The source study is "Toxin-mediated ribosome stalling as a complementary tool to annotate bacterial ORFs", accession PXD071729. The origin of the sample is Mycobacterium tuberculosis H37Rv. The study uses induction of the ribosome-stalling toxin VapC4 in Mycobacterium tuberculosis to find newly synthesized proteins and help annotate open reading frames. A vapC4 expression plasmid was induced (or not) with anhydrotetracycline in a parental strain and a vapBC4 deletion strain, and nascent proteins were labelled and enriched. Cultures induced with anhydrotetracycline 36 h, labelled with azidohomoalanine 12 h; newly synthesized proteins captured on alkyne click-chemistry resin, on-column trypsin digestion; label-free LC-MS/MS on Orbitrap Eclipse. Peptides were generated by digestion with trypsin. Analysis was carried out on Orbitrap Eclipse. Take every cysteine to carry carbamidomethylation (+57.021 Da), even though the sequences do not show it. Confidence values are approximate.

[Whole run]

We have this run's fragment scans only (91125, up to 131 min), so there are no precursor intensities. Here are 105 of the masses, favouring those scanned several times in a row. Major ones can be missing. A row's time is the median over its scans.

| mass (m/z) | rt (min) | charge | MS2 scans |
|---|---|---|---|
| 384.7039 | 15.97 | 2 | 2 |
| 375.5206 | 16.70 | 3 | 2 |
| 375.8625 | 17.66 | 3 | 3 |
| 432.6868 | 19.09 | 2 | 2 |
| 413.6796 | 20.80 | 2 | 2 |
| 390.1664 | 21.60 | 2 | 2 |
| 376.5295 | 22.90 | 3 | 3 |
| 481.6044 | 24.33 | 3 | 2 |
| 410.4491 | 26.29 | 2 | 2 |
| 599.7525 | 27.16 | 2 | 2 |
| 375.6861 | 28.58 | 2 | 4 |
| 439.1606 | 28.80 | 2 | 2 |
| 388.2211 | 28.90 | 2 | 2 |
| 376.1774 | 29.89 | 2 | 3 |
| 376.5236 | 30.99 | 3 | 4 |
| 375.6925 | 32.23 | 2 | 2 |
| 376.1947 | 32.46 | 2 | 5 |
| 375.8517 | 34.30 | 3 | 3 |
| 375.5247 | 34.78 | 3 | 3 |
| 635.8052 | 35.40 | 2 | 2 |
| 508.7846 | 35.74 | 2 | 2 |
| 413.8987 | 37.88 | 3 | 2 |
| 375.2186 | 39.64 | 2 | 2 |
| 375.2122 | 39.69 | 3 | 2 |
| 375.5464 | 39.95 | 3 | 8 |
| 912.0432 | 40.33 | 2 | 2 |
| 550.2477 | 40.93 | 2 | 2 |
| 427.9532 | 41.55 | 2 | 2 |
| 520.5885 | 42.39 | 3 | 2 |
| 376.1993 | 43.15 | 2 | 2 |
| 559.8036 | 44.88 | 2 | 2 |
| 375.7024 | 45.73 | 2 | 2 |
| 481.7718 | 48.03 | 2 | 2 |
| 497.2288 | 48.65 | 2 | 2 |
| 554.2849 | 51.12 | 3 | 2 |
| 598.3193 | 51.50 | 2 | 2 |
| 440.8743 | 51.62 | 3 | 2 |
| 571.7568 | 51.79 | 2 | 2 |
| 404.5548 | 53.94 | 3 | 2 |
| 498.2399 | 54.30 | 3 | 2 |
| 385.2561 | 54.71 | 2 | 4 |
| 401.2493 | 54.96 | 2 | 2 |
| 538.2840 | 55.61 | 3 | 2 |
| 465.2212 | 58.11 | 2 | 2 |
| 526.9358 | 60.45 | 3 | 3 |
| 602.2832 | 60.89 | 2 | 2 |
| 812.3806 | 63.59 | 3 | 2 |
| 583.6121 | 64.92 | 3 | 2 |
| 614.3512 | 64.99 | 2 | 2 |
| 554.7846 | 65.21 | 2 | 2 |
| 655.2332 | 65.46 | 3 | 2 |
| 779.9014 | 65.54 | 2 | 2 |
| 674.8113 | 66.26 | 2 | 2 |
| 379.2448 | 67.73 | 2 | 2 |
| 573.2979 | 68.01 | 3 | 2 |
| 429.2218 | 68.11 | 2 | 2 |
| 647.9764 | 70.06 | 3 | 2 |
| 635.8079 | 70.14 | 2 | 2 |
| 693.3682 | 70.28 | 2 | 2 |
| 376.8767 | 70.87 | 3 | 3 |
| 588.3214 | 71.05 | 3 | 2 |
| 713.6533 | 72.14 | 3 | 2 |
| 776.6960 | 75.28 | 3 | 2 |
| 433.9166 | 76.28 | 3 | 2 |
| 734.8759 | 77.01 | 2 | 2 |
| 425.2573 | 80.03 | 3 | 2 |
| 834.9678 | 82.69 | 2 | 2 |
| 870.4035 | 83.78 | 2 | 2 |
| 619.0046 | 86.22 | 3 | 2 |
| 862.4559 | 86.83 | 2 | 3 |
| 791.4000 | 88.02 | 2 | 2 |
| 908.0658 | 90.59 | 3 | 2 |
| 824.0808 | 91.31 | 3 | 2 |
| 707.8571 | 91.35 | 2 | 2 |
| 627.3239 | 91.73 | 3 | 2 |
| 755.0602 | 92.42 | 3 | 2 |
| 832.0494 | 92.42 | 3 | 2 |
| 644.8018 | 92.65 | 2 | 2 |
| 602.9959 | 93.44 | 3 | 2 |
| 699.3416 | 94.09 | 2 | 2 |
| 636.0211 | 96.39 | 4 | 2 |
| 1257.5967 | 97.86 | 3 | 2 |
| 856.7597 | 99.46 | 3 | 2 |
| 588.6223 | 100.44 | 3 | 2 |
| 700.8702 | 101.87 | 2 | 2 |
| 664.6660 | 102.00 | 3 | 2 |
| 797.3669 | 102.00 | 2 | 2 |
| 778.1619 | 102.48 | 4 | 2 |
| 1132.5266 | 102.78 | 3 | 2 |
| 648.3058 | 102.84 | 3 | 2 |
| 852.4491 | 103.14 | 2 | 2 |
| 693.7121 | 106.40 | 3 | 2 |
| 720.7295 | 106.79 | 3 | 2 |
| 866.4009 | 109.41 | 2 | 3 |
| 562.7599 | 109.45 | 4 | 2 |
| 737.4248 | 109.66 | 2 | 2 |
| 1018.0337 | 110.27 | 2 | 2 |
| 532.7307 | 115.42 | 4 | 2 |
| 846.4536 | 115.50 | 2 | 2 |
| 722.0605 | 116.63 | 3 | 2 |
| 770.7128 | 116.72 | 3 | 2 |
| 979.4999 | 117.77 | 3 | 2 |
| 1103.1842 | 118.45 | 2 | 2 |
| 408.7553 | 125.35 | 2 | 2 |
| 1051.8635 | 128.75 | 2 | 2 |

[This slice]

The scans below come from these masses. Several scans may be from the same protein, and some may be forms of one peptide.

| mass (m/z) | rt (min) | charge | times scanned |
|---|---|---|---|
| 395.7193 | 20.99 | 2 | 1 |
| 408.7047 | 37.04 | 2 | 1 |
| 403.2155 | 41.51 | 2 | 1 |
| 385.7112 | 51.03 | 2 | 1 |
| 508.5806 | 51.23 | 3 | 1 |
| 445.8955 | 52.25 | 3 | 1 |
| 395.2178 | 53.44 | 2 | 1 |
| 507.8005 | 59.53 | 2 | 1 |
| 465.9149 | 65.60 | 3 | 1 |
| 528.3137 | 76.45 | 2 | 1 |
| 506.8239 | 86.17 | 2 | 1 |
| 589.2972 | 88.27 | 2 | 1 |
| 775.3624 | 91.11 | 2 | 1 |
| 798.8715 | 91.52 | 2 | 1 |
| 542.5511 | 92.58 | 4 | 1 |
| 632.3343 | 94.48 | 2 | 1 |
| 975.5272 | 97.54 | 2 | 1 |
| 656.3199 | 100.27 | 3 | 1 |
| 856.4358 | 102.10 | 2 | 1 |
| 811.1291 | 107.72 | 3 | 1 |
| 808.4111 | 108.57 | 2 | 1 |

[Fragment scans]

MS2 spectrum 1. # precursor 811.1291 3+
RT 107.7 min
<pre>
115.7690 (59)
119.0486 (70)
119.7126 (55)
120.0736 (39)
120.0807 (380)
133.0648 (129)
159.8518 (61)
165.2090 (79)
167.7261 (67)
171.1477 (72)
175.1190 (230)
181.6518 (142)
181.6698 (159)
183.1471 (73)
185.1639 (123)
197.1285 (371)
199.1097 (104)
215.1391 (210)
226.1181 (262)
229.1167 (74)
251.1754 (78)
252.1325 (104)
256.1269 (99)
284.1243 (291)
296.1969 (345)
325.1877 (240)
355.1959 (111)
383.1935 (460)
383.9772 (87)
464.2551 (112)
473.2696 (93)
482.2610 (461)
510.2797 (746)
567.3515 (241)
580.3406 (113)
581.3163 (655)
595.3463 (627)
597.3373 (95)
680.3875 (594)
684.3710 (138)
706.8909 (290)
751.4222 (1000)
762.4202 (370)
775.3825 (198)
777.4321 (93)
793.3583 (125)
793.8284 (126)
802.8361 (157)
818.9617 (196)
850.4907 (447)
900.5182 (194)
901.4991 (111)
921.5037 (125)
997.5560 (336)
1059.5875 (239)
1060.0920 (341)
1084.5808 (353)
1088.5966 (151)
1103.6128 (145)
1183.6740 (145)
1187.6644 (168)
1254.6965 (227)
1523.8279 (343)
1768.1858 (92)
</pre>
Fragment assignments:
  751.4222 y7
  510.2797 y4
  581.3163 y5
  595.3463 int PGEVVL
  680.3875 y6
  482.2610 int PGEVV
  383.1935 int VPGE
  850.4907 y8
  120.0807 Imm-F
  197.1285 b2-H2O
  762.4202 y15^2
  1084.5808 y10
  296.1969 b3-H2O
  1523.8279 y15
  1060.0920 y21^2 isotope
  997.5560 y9
  284.1243 int PGE
  1059.5875 y21^2
  175.1190 y1
  1254.6965 y12
  215.1391 b2
  818.9617 y16^2
  355.1959 int TVPG
  199.1097 int PT
  229.1167 int EV
Top hit: LTVPGEVVLPTAGLSFVAVAPTHR [0.99]
Source protein: N-acetyltransferase Eis (eis, P9WFK7)

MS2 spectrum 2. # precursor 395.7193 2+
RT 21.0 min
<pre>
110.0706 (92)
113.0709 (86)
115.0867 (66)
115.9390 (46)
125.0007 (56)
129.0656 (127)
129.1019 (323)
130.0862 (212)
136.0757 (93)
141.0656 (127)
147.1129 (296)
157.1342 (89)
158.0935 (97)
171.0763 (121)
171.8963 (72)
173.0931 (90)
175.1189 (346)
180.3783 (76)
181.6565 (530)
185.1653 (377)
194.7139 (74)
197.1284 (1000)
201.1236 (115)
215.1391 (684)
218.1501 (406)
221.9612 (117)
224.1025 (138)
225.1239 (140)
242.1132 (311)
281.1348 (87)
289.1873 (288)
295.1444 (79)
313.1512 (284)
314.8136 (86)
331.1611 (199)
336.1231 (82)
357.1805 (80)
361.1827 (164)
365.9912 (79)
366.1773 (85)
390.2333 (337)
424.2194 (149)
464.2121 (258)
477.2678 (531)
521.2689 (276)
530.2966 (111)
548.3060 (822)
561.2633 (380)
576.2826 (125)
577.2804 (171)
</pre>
Fragment assignments:
  548.3060 y6
  215.1391 a2
  477.2678 y5
  218.1501 y2
  390.2333 y4
  129.1019 y1-H2O
  147.1129 y1
  289.1873 y3
  130.0862 y1-NH3
  331.1611 int ASTA
  225.1239 b2-H2O
  201.1236 y2-NH3
  530.2966 y6-H2O
Top hit: ELASTAAK [0.99]
Source protein: Valine--tRNA ligase (valS, P9WFS9)

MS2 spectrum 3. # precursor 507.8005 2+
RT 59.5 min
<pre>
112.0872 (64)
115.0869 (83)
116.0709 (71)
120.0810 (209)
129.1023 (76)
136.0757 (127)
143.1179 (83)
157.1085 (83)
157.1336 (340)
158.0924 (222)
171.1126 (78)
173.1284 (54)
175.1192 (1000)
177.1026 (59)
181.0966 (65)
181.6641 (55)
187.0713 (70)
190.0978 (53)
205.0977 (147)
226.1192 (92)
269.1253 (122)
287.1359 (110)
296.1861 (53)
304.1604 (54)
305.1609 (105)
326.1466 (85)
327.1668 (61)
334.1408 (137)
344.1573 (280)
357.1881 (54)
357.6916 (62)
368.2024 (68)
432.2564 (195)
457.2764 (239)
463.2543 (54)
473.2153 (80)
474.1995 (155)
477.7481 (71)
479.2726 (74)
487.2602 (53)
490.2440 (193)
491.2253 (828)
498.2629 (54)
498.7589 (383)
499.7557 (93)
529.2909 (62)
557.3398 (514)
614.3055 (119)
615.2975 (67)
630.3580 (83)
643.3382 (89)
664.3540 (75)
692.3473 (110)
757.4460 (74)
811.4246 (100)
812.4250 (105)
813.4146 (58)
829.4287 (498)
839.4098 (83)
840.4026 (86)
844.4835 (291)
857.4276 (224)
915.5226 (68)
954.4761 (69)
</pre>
Fragment assignments:
  175.1192 y1
  557.3398 y5
  844.4835 y8
  158.0924 y1-NH3
  157.1085 y1-H2O
  143.1179 a2
  171.1126 b2
  757.4460 y7
  915.5226 y9
  112.0872 Imm-R-NH3
  327.1668 b4-H2O
Top hit: VASSIPTALR [0.99]
Source protein: Probable fatty-acid-AMP ligase FadD24 (Fatty-acid-AMP synthetase) (Fatty-acid-AMP synthase) (fadD24, O53903)

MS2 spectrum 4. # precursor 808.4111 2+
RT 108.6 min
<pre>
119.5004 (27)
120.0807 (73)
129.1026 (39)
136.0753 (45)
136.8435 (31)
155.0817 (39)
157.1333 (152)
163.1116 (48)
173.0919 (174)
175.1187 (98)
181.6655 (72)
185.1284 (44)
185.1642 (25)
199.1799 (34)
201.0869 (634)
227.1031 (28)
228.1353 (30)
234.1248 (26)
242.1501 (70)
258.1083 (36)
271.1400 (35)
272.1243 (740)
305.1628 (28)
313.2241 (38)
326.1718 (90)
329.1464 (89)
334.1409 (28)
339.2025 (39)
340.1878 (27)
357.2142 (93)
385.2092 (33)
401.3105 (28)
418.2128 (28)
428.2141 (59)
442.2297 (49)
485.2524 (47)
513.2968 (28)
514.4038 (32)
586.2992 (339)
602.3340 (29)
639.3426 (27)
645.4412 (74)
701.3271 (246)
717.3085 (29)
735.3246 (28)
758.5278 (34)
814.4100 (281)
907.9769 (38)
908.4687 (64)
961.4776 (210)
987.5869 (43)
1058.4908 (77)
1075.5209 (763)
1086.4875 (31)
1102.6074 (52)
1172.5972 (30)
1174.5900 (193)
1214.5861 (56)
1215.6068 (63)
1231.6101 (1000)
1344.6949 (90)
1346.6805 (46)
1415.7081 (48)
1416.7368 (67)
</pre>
Fragment assignments:
  1231.6101 y10
  1075.5209 y8
  272.1243 b3
  201.0869 b2
  586.2992 y4
  814.4100 y6
  701.3271 y5
  961.4776 y7
  1174.5900 y9
  173.0919 a2
  157.1333 int AI-CO
  175.1187 y1
  357.2142 a4
  1344.6949 y11
  1058.4908 y8-NH3
  120.0807 Imm-F
  242.1501 int AIG
  1214.5861 y10-NH3
  442.2297 b5
  485.2524 y3
  136.0753 Imm-Y
  185.1284 int AI
  271.1400 int GVN
  385.2092 b4
  305.1628 y2-NH3
Top hit: AEAIGVNFIDTYFR [0.99]
Source protein: Probable quinone reductase Qor (NADPH:quinone reductase) (Zeta-crystallin homolog protein) (qor, O53146)

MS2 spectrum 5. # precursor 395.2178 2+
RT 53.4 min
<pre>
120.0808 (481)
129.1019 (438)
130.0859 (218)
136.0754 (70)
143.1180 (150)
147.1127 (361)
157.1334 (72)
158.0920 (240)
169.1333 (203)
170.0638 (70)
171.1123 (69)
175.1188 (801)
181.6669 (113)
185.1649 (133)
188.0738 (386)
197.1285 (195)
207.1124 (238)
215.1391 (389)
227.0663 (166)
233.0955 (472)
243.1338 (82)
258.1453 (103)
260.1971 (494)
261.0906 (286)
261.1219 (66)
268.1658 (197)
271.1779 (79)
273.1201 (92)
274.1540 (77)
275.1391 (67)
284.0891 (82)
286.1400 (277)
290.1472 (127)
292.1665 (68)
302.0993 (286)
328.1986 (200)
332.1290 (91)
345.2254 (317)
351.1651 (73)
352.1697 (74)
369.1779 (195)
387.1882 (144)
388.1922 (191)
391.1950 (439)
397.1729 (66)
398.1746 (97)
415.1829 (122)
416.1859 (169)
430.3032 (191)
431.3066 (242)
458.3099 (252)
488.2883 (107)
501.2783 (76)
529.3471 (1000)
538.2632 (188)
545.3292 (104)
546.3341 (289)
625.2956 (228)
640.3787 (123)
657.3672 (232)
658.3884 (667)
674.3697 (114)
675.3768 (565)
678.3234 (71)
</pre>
Fragment assignments:
  529.3471 y5
  175.1188 y1
  658.3884 y6
  233.0955 a2
  345.2254 y3
  261.0906 b2
  458.3099 y4
  158.0920 y1-NH3
  328.1986 y3-NH3
  640.3787 y6-H2O
  332.1290 b3
  271.1779 y2-NH3
Top hit: MEAIGIR [0.99]
Source protein: a variant or close relative of Antitoxin VapB47 (vapB47, P9WF23)
Another precursor seems to contribute: IEDGLLK, charge 2, m/z 394.23; its peaks: y1 147.1127, b2 243.1338, y2 260.1971, b4 415.1829, y4 430.3032, y5 545.3292, y6 674.3697

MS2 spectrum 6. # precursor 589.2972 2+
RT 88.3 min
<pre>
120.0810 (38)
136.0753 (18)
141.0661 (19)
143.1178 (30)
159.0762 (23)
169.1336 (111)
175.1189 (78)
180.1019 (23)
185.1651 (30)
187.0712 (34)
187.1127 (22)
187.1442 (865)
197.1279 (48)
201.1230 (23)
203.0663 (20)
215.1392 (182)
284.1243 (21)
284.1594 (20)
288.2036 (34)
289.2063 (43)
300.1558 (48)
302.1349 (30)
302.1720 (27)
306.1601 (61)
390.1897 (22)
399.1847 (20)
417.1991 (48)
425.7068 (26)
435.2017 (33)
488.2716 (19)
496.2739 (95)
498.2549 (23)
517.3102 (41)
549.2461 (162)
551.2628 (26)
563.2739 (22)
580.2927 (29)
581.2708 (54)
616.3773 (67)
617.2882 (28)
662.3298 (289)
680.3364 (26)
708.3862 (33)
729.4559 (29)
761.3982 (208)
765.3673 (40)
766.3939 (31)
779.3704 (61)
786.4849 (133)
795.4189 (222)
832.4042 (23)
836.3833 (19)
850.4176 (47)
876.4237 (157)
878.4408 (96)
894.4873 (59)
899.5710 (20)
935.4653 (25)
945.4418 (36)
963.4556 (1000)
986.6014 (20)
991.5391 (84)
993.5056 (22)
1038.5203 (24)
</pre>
Fragment assignments:
  963.4556 y8
  187.1442 a2
  662.3298 y5
  761.3982 y6
  215.1392 b2
  549.2461 y4
  876.4237 y7
  175.1189 y1
  306.1601 y2
  197.1279 b2-H2O
  417.1991 b4
  945.4418 y8-H2O
  435.2017 y3
  302.1349 int SDV
  580.2927 precursor-H2O^2
  302.1720 b3
  201.1230 int LS
  498.2549 b5-H2O
  284.1243 int SDV-H2O
  203.0663 int SD
  399.1847 b4-H2O
  284.1594 b3-H2O
Top hit: TLSDVLNEMR [0.99]
Source protein: Antitoxin VapB47 (vapB47, P9WF23)

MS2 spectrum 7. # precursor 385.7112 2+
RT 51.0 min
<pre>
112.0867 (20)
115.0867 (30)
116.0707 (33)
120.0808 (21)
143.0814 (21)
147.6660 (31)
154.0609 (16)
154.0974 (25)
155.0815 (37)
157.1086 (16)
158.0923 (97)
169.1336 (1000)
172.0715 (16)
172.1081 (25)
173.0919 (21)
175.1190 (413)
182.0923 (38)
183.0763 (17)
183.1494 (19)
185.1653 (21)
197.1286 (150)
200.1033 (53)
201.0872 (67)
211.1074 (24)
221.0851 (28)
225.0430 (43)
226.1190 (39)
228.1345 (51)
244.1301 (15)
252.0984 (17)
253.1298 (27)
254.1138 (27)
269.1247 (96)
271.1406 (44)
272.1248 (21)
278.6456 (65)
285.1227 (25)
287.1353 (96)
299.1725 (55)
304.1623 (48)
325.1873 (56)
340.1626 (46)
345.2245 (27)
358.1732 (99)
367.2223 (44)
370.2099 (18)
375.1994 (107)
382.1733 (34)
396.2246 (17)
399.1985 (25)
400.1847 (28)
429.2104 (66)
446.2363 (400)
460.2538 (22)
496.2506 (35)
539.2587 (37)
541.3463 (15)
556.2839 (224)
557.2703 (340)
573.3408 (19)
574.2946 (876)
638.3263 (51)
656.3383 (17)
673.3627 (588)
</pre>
Fragment assignments:
  169.1336 a2
  574.2946 y5
  673.3627 y6
  175.1190 y1
  446.2363 y4
  557.2703 y5-NH3
  556.2839 y5-H2O
  197.1286 b2
  375.1994 y3
  358.1732 y3-NH3
  158.0923 y1-NH3
  287.1353 y2-NH3
  201.0872 int AE
  429.2104 y4-NH3
  278.6456 y5-H2O^2
  325.1873 b3
  299.1725 int VQA
  200.1033 int QA
  228.1345 int VQ
  304.1623 y2
  271.1406 int QAA
  115.0867 int AA-CO
  400.1847 int QAAE
  254.1138 int AAE-H2O
  172.1081 int QA-CO
  173.0919 int AE-CO
  272.1248 int AAE
  143.0814 int AA
  112.0867 Imm-R-NH3
  370.2099 int VQAA
  656.3383 y6-NH3
  396.2246 b4
  183.0763 int AE-H2O
  157.1086 y1-H2O
Top hit: PVQAAER [0.99]
Source protein: Antitoxin VapB47 (vapB47, P9WF23)

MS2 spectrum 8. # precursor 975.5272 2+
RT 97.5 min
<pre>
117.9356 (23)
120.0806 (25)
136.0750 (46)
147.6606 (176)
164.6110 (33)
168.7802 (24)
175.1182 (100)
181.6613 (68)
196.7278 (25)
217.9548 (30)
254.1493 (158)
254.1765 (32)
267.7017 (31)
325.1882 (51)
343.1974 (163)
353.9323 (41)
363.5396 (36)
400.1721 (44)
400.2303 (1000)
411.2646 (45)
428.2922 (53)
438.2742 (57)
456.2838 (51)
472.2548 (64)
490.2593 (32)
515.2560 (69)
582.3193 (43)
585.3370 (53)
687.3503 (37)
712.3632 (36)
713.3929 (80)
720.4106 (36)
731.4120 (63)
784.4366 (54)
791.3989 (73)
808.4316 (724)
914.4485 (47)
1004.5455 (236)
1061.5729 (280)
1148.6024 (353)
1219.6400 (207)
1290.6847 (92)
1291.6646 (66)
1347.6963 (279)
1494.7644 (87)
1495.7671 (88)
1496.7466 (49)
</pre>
Fragment assignments:
  400.2303 y3
  808.4316 y7
  1148.6024 y11
  1061.5729 y10
  1347.6963 y14
  1004.5455 y9
  1219.6400 y12
  343.1974 b4
  254.1493 b3-H2O
  175.1182 y1
  1290.6847 y13
  1495.7671 y15 isotope
  1494.7644 y15
  713.3929 b8-H2O
  791.3989 y7-NH3
  515.2560 y4
  731.4120 b8
  438.2742 b5-H2O
  784.4366 b9-H2O
  585.3370 b6-H2O
  325.1882 b4-H2O
  456.2838 b5
  120.0806 Imm-F
Top hit: GTLALFGAASGPVPPVDPQR [0.99]
Source protein: Probable quinone reductase Qor (NADPH:quinone reductase) (Zeta-crystallin homolog protein) (qor, O53146)

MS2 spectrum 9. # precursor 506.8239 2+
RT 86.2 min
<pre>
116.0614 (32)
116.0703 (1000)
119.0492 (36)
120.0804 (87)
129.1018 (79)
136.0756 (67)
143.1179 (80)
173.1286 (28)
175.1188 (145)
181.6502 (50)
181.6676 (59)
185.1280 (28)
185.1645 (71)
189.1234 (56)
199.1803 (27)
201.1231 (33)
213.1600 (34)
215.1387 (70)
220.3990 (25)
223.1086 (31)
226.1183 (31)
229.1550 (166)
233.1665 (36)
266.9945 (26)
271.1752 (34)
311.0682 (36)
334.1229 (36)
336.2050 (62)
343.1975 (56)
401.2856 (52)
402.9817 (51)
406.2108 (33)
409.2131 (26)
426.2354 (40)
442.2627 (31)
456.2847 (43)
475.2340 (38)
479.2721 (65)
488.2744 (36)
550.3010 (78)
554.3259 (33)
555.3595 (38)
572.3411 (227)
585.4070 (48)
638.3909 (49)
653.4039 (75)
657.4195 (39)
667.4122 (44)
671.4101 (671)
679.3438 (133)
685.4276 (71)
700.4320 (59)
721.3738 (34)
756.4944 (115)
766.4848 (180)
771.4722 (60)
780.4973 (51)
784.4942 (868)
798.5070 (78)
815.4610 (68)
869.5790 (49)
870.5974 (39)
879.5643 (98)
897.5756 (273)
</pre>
Fragment assignments:
  116.0703 y1
  784.4942 b8
  671.4101 b7
  897.5756 b9
  572.3411 b6
  766.4848 b8-H2O
  229.1550 y2
  756.4944 a8
  879.5643 b9-H2O
  653.4039 b7-H2O
  185.1645 int VL-CO
  336.2050 b7^2
  343.1975 int VGSV
  869.5790 a9
  213.1600 int VL
  554.3259 b6-H2O
  201.1231 int TV
  173.1286 int TV-CO
Top hit: KTVGSVVLLP [0.90]
Source protein: Probable quinone reductase Qor (NADPH:quinone reductase) (Zeta-crystallin homolog protein) (qor, O53146)

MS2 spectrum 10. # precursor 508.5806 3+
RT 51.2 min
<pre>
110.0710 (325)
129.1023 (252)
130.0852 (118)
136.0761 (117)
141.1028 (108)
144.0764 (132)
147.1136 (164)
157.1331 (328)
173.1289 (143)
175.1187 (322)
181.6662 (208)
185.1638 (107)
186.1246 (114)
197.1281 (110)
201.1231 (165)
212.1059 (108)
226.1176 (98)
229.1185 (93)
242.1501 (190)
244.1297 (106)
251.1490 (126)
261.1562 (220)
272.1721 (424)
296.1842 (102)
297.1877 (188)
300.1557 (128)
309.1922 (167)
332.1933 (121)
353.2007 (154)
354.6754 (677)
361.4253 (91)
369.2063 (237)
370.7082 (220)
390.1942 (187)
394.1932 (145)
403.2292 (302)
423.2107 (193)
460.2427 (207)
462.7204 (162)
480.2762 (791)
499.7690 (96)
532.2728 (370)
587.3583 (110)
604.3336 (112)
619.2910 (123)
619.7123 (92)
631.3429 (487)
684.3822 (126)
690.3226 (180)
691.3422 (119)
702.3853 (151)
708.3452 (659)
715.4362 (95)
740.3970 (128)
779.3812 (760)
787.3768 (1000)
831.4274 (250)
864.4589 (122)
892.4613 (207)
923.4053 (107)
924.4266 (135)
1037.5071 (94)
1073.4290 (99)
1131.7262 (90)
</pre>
Fragment assignments:
  787.3768 y7
  272.1721 y2
  110.0710 Imm-H
  175.1187 y1
  690.3226 y6
  462.7204 y8^2
  394.1932 y7^2
  924.4266 y8
  144.0764 a2
  619.2910 y5
  1037.5071 y9
Top hit: NGDTVIHPASMEPR [0.99]
Source protein: Valine--tRNA ligase (valS, P9WFS9)

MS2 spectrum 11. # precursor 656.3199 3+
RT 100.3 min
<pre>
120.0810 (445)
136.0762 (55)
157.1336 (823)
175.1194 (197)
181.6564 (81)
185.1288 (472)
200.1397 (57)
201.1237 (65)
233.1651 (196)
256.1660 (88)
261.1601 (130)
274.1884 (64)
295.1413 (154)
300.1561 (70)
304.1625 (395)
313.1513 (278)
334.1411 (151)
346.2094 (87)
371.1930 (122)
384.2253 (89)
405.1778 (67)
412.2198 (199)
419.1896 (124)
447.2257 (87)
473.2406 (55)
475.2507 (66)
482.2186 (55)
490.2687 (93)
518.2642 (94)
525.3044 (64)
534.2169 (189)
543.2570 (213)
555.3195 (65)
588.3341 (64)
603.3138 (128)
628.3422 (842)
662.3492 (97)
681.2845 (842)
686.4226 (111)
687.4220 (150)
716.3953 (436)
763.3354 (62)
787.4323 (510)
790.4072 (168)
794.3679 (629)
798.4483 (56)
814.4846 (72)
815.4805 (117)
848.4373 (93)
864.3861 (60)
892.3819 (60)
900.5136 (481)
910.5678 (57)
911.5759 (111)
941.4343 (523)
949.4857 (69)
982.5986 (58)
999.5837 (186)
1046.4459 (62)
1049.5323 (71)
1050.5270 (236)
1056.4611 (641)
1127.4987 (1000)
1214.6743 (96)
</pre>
Fragment assignments:
  175.1194 y1
  790.4072 y7
  662.3492 y6
  763.3354 b7
  864.3861 a8
  892.3819 b8
Top hit: NHAPDDIEATIQEITSGR [0.90]
Source protein: Probable fatty-acid-AMP ligase FadD24 (Fatty-acid-AMP synthetase) (Fatty-acid-AMP synthase) (fadD24, O53903)

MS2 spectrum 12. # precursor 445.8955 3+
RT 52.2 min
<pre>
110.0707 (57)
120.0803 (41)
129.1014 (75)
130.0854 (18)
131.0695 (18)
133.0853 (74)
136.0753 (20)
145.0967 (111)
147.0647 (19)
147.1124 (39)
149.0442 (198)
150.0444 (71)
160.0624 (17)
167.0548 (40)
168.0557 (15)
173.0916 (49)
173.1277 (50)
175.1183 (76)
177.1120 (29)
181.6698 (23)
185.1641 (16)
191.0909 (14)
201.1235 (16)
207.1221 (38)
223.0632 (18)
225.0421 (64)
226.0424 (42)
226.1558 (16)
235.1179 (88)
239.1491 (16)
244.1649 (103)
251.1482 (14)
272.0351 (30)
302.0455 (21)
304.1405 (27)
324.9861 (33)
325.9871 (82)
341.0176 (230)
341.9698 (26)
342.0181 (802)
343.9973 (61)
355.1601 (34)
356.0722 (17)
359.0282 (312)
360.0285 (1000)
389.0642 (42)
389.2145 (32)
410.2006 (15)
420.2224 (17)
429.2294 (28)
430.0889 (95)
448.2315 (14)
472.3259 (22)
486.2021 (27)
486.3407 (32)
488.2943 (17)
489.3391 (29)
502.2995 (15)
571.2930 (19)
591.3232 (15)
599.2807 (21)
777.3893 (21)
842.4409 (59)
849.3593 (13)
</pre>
Fragment assignments:
  145.0967 a2
  244.1649 y2
  129.1014 y1-H2O
  842.4409 y8
  110.0707 Imm-H
  173.0916 b2
  147.1124 y1
  130.0854 y1-NH3
  226.1558 y2-H2O
Top hit: TASPHPAADMLPK [0.90]
Source protein: Valine--tRNA ligase (valS, P9WFS9)

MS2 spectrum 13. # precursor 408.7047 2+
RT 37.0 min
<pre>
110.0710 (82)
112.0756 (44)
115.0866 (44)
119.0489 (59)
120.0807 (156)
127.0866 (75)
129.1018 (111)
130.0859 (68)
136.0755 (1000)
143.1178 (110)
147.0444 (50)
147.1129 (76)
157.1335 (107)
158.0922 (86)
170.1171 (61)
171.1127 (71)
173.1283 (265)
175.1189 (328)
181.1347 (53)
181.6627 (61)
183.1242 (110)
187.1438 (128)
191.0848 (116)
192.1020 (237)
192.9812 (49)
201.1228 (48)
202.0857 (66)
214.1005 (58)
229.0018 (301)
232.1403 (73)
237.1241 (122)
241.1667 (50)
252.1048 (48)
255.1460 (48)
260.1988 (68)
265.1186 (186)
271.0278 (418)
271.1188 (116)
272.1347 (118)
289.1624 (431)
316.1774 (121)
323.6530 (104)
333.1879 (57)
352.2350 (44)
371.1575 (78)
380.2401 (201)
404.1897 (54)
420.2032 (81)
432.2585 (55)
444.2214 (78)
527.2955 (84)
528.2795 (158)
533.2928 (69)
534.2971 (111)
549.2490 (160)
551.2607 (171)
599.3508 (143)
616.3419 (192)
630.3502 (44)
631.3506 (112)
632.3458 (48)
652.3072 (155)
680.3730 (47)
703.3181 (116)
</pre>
Fragment assignments:
  289.1624 y2
  175.1189 y1
  549.2490 y4
  272.1347 y2-NH3
  703.3181 y6
  143.1178 a2
  323.6530 y5^2
  158.0922 y1-NH3
  420.2032 y3
  171.1127 b2
Top hit: LGPEMNR [0.99]
Source protein: Valine--tRNA ligase (valS, P9WFS9)

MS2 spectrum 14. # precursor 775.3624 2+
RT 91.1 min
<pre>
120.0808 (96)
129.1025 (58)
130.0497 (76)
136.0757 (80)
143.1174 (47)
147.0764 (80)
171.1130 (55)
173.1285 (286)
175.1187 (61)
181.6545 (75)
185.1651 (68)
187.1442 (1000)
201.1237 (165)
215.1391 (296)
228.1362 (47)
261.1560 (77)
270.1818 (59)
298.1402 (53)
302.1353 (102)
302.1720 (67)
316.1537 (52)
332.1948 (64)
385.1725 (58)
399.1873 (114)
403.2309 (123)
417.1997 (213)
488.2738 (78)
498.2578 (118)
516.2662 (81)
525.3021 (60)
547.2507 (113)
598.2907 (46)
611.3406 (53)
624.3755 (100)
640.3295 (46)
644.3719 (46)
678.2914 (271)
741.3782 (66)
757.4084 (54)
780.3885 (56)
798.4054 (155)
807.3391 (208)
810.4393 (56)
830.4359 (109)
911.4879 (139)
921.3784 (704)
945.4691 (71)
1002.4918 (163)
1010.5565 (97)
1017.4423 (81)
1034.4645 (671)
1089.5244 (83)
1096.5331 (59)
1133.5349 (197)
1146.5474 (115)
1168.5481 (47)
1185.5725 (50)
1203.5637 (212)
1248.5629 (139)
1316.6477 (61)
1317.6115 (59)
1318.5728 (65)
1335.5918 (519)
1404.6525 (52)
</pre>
Compared with scan 6, the neutral mass is about 372.13 Da heavier. The peaks in common include scan 6's b2, b3 and b4. Shifted by that mass: scan 6's y1 to 547.2507 (y4 here), y2 to 678.2914 (y5 here), y3 to 807.3391 (y6 here), y4 to 921.3784 (y7 here), y5 to 1034.4645 (y8 here).
Fragment assignments:
  187.1442 a2
  921.3784 y7
  1034.4645 y8
  1335.5918 y11
  215.1391 b2
  173.1285 int LS-CO
  678.2914 y5
  417.1997 b4
  807.3391 y6
  1133.5349 y9
  201.1237 int LS
  1248.5629 y10
  498.2578 b5-H2O
  399.1873 b4-H2O
  547.2507 y4
  302.1353 int SDV
  516.2662 b5
  1017.4423 y8-NH3
  147.0764 y1
  488.2738 a5
  130.0497 y1-NH3
  302.1720 b3
  1318.5728 y11-NH3
  298.1402 int LSD-H2O
  611.3406 b6-H2O
  316.1537 int LSD
  228.1362 int LN
Top hit: TLSDVLNEMRDEQ [0.99]
Source protein: Antitoxin VapB47 (vapB47, P9WF23)

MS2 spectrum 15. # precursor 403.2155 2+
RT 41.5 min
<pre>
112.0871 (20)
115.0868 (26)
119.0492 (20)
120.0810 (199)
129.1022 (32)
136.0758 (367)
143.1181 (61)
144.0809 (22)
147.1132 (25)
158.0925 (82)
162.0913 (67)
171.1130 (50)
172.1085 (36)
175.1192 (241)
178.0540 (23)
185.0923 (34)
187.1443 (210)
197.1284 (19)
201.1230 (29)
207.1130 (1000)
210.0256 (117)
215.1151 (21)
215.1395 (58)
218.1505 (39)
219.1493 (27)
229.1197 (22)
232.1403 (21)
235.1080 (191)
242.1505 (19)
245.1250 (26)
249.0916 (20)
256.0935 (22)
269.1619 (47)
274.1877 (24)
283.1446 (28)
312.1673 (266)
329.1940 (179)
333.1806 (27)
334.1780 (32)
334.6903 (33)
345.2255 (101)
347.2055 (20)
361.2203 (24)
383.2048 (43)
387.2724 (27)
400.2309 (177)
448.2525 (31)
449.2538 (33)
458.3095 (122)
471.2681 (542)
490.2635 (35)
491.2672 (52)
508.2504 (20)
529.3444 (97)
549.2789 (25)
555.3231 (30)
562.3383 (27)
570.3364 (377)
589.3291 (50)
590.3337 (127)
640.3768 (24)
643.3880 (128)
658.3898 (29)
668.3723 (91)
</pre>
Against scan 5, the neutral mass is about 16.00 Da heavier. Shared peaks include that scan's y1, y3, y4, y5 and y6.
Fragment assignments:
  175.1192 y1
  458.3095 y4
  345.2255 y3
  529.3444 y5
  158.0925 y1-NH3
  658.3898 y6
  640.3768 y6-H2O
  249.0916 a2
  112.0871 Imm-R-NH3
Top hit: M[Oxidation]EAIGIR [0.90]
Source protein: a variant or close relative of Antitoxin VapB47 (vapB47, P9WF23)

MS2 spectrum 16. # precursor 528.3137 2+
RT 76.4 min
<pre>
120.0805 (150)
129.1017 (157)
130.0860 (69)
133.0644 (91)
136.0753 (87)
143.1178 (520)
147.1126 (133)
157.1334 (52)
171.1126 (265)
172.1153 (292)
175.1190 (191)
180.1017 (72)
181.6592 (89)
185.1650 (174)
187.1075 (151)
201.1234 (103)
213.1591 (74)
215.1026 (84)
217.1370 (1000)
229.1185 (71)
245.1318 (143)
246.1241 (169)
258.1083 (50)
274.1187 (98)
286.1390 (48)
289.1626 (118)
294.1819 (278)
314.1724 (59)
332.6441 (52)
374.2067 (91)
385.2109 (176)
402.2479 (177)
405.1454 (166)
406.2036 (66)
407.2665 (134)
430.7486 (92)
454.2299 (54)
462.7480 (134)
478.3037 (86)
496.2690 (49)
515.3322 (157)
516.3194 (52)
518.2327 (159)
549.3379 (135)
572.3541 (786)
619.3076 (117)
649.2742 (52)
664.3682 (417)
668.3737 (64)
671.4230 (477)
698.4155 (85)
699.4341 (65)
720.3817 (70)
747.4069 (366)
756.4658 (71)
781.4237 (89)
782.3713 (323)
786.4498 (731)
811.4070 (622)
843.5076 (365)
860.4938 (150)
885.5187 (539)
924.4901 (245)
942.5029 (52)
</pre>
Fragment assignments:
  572.3541 y6
  786.4498 y8
  885.5187 y9
  143.1178 a2
  671.4230 y7
  171.1126 b2
  175.1190 y1
  402.2479 y4
  385.2109 b4
  515.3322 y5
  289.1626 y3
  314.1724 int VVD
Top hit: AVVDVGLIGGR [0.99]
Source protein: Uncharacterized protein Rv0441c (Rv0441c, P9WKW3)

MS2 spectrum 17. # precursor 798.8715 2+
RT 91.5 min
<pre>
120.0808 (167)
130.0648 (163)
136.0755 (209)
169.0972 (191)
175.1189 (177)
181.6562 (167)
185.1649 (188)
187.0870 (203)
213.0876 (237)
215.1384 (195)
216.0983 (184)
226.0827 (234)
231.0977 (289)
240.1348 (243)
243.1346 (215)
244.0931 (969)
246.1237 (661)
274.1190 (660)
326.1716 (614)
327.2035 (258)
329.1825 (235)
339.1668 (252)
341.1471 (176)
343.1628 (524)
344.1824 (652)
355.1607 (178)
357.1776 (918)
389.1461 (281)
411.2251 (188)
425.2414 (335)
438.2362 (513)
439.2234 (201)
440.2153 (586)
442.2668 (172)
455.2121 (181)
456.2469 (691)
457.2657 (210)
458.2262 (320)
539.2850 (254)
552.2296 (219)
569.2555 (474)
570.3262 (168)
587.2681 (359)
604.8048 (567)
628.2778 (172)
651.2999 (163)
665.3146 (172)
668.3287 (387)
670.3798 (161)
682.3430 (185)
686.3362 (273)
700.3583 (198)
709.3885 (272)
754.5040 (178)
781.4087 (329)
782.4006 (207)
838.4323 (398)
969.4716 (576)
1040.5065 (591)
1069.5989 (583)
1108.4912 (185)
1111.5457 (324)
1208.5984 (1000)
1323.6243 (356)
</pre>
Fragment assignments:
  1208.5984 y11
  246.1237 a2
  274.1190 b2
  1040.5065 y9
  969.4716 y8
  604.8048 y11^2
  438.2362 y3
  838.4323 y7
  1323.6243 y12
  1111.5457 y10
  389.1461 b3
  709.3885 y6
  240.1348 int PAA
  136.0755 Imm-Y
  355.1607 int DPAA
  628.2778 b6
Top hit: SWDPAAMESAIYQK [0.99]
Source protein: Valine--tRNA ligase (valS, P9WFS9)

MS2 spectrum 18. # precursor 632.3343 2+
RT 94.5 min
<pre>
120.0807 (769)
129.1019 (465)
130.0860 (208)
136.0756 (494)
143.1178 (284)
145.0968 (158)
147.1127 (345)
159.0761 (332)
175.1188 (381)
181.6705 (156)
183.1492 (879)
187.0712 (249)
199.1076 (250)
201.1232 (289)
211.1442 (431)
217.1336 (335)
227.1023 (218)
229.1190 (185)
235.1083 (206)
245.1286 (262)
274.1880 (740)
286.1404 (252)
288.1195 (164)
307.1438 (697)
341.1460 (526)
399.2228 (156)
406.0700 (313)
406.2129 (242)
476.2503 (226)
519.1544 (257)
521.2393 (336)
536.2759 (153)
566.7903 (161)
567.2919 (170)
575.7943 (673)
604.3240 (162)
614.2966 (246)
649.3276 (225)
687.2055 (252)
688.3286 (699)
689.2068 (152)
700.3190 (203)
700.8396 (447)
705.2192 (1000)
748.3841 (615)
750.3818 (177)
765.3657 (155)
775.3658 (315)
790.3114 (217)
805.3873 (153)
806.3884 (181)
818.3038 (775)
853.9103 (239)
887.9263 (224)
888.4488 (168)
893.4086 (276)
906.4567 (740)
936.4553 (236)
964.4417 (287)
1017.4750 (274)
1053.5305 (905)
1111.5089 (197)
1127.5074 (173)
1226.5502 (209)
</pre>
Fragment assignments:
  1053.5305 y9
  183.1492 a2
  120.0807 Imm-F
  906.4567 y8
  575.7943 y10^2
  748.3841 y6
  129.1019 y1-H2O
  211.1442 b2
  147.1127 y1
  130.0860 y1-NH3
  567.2919 y10-H2O^2 isotope
  888.4488 y8-H2O
  566.7903 y10-H2O^2
Top hit: LPFGTPDFIEK [0.99]
Source protein: Tetracyclin repressor-like C-terminal domain-containing protein (Rv0258c, P95215)

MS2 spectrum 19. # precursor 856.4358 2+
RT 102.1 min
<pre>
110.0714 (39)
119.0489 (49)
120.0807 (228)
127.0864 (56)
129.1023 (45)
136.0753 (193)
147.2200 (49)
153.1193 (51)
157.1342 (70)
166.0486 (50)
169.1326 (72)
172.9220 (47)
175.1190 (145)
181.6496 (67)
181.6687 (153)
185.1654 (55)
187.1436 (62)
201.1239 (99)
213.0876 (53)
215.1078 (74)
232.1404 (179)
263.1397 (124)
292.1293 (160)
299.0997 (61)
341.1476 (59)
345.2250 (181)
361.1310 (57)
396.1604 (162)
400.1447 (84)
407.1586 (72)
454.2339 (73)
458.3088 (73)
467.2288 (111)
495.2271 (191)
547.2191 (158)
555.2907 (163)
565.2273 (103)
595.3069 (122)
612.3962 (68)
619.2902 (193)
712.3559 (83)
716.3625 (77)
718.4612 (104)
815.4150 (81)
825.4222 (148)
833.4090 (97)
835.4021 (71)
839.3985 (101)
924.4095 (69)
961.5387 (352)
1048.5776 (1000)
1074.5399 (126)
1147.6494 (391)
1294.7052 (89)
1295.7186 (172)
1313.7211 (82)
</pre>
Fragment assignments:
  1048.5776 y10
  1147.6494 y11
  961.5387 y9
  120.0807 Imm-F
  345.2250 y3
  232.1404 y2
  292.1293 int SGF
  547.2191 b6-H2O
  175.1190 y1
  718.4612 y6
  565.2273 b6
  1294.7052 y12
  400.1447 b5-H2O
  458.3088 y4
  407.1586 int DSGF
Top hit: TGDSGFVSGGELFIIGR [0.99]
Source protein: Probable fatty-acid-AMP ligase FadD24 (Fatty-acid-AMP synthetase) (Fatty-acid-AMP synthase) (fadD24, O53903)

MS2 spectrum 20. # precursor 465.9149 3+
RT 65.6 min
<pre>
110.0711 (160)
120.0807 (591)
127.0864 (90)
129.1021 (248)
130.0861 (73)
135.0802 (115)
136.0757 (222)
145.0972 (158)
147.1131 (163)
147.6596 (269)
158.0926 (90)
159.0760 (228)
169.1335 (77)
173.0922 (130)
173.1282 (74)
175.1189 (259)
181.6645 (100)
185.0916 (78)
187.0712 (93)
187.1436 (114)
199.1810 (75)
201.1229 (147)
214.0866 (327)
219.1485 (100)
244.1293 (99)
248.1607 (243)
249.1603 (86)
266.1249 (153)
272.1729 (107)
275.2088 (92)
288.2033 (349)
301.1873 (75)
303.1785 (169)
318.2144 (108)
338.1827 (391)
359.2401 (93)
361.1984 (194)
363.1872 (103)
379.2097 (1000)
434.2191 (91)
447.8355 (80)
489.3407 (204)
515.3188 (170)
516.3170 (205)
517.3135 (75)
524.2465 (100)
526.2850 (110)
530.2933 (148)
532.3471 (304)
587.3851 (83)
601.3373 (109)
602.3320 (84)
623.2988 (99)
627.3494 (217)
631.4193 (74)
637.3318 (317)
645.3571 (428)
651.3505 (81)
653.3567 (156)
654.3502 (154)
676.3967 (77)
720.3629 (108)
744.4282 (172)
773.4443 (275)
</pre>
Fragment assignments:
  379.2097 b3
  773.4443 y7
  129.1021 y1-H2O
  248.1607 y2
  361.1984 b3-H2O
  147.1131 y1
  110.0711 Imm-H
  266.1249 b2
  173.0922 y3-H2O^2
  526.2850 int PSILD
  363.1872 y3
  623.2988 b5
  676.3967 y6
  130.0861 y1-NH3
Top hit: HQLPM[Oxidation]PSILDTK [0.99]
Source protein: Valine--tRNA ligase (valS, P9WFS9)

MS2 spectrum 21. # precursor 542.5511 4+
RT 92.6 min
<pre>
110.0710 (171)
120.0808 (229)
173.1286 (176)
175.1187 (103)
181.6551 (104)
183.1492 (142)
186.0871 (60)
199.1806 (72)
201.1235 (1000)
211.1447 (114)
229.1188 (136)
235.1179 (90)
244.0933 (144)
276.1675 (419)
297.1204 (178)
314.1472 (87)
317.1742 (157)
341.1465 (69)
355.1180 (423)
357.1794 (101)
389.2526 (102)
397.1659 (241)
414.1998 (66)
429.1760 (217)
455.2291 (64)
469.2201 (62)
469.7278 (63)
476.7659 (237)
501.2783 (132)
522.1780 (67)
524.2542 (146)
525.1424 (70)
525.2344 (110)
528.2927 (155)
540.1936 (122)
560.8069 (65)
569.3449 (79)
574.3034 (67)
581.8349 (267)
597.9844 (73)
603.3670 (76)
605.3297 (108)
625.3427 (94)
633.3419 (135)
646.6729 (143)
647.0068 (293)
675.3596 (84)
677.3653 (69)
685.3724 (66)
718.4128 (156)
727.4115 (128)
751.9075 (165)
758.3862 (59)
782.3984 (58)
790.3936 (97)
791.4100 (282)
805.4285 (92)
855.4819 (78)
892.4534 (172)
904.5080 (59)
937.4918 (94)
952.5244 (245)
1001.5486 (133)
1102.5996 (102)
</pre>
Fragment assignments:
  201.1235 b2
  276.1675 y2
  581.8349 y10^2
  952.5244 y8
  476.7659 y8^2
  173.1286 a2
  110.0710 Imm-H
  751.9075 y13^2
  718.4128 y6
  605.3297 y5
  175.1187 y1
  1102.5996 b10
  855.4819 y7
  341.1465 int PQD
  677.3653 int PHLLTD
  685.3724 y18^3
Top hit: ISIITHPQDPLPHLLTDTR [0.99]
Source protein: N-acetyltransferase Eis (eis, P9WFK7)

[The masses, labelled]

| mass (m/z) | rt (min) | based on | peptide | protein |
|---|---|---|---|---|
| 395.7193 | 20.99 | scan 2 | ELASTAAK | valS |
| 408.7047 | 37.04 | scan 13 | LGPEMNR | valS |
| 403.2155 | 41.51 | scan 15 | M[Oxidation]EAIGIR | a variant or close relative of vapB47 |
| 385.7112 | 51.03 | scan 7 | PVQAAER | vapB47 |
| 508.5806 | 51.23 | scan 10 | NGDTVIHPASMEPR | valS |
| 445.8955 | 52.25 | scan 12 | TASPHPAADMLPK | valS |
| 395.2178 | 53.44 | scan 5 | MEAIGIR | a variant or close relative of vapB47 |
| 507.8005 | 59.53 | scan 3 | VASSIPTALR | fadD24 |
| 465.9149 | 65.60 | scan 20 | HQLPM[Oxidation]PSILDTK | valS |
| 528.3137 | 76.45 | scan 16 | AVVDVGLIGGR | Rv0441c |
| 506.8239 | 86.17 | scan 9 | KTVGSVVLLP | qor |
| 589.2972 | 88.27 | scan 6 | TLSDVLNEMR | vapB47 |
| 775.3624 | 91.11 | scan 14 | TLSDVLNEMRDEQ | vapB47 |
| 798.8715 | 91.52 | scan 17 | SWDPAAMESAIYQK | valS |
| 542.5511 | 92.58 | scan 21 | ISIITHPQDPLPHLLTDTR | eis |
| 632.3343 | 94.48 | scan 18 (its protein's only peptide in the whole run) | LPFGTPDFIEK | Tetracyclin repressor-like C-terminal domain-containing protein (P95215) (rests on one peptide) |
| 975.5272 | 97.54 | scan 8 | GTLALFGAASGPVPPVDPQR | qor |
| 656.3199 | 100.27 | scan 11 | NHAPDDIEATIQEITSGR | fadD24 |
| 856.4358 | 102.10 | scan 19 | TGDSGFVSGGELFIIGR | fadD24 |
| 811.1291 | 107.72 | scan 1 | LTVPGEVVLPTAGLSFVAVAPTHR | eis |
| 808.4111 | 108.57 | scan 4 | AEAIGVNFIDTYFR | qor |

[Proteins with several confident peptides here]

- Scans 1 and 21: 2 peptides of N-acetyltransferase Eis (eis, P9WFK7). These scans cover residues 69-92 and 265-283 of its 402 residues.
- Scans 2, 10, 12, 13, 17 and 20: 6 peptides of Valine--tRNA ligase (valS, P9WFS9). These scans cover residues 2-28, 298-309, 387-400, 802-808 and 839-846 of its 886 residues.
- Scans 3, 11 and 19: 3 peptides of Probable fatty-acid-AMP ligase FadD24 (Fatty-acid-AMP synthetase) (Fatty-acid-AMP synthase) (fadD24, O53903). These scans cover residues 2-11, 449-465 and 476-493 of its 584 residues.
- Scans 4, 8 and 9: 3 peptides of Probable quinone reductase Qor (NADPH:quinone reductase) (Zeta-crystallin homolog protein) (qor, O53146). These scans cover residues 34-47, 236-255 and 319-328 of its 328 residues.
- Scans 5, 6, 7, 14 and 15: 4 peptides of Antitoxin VapB47 (vapB47, P9WF23) or of its close relatives.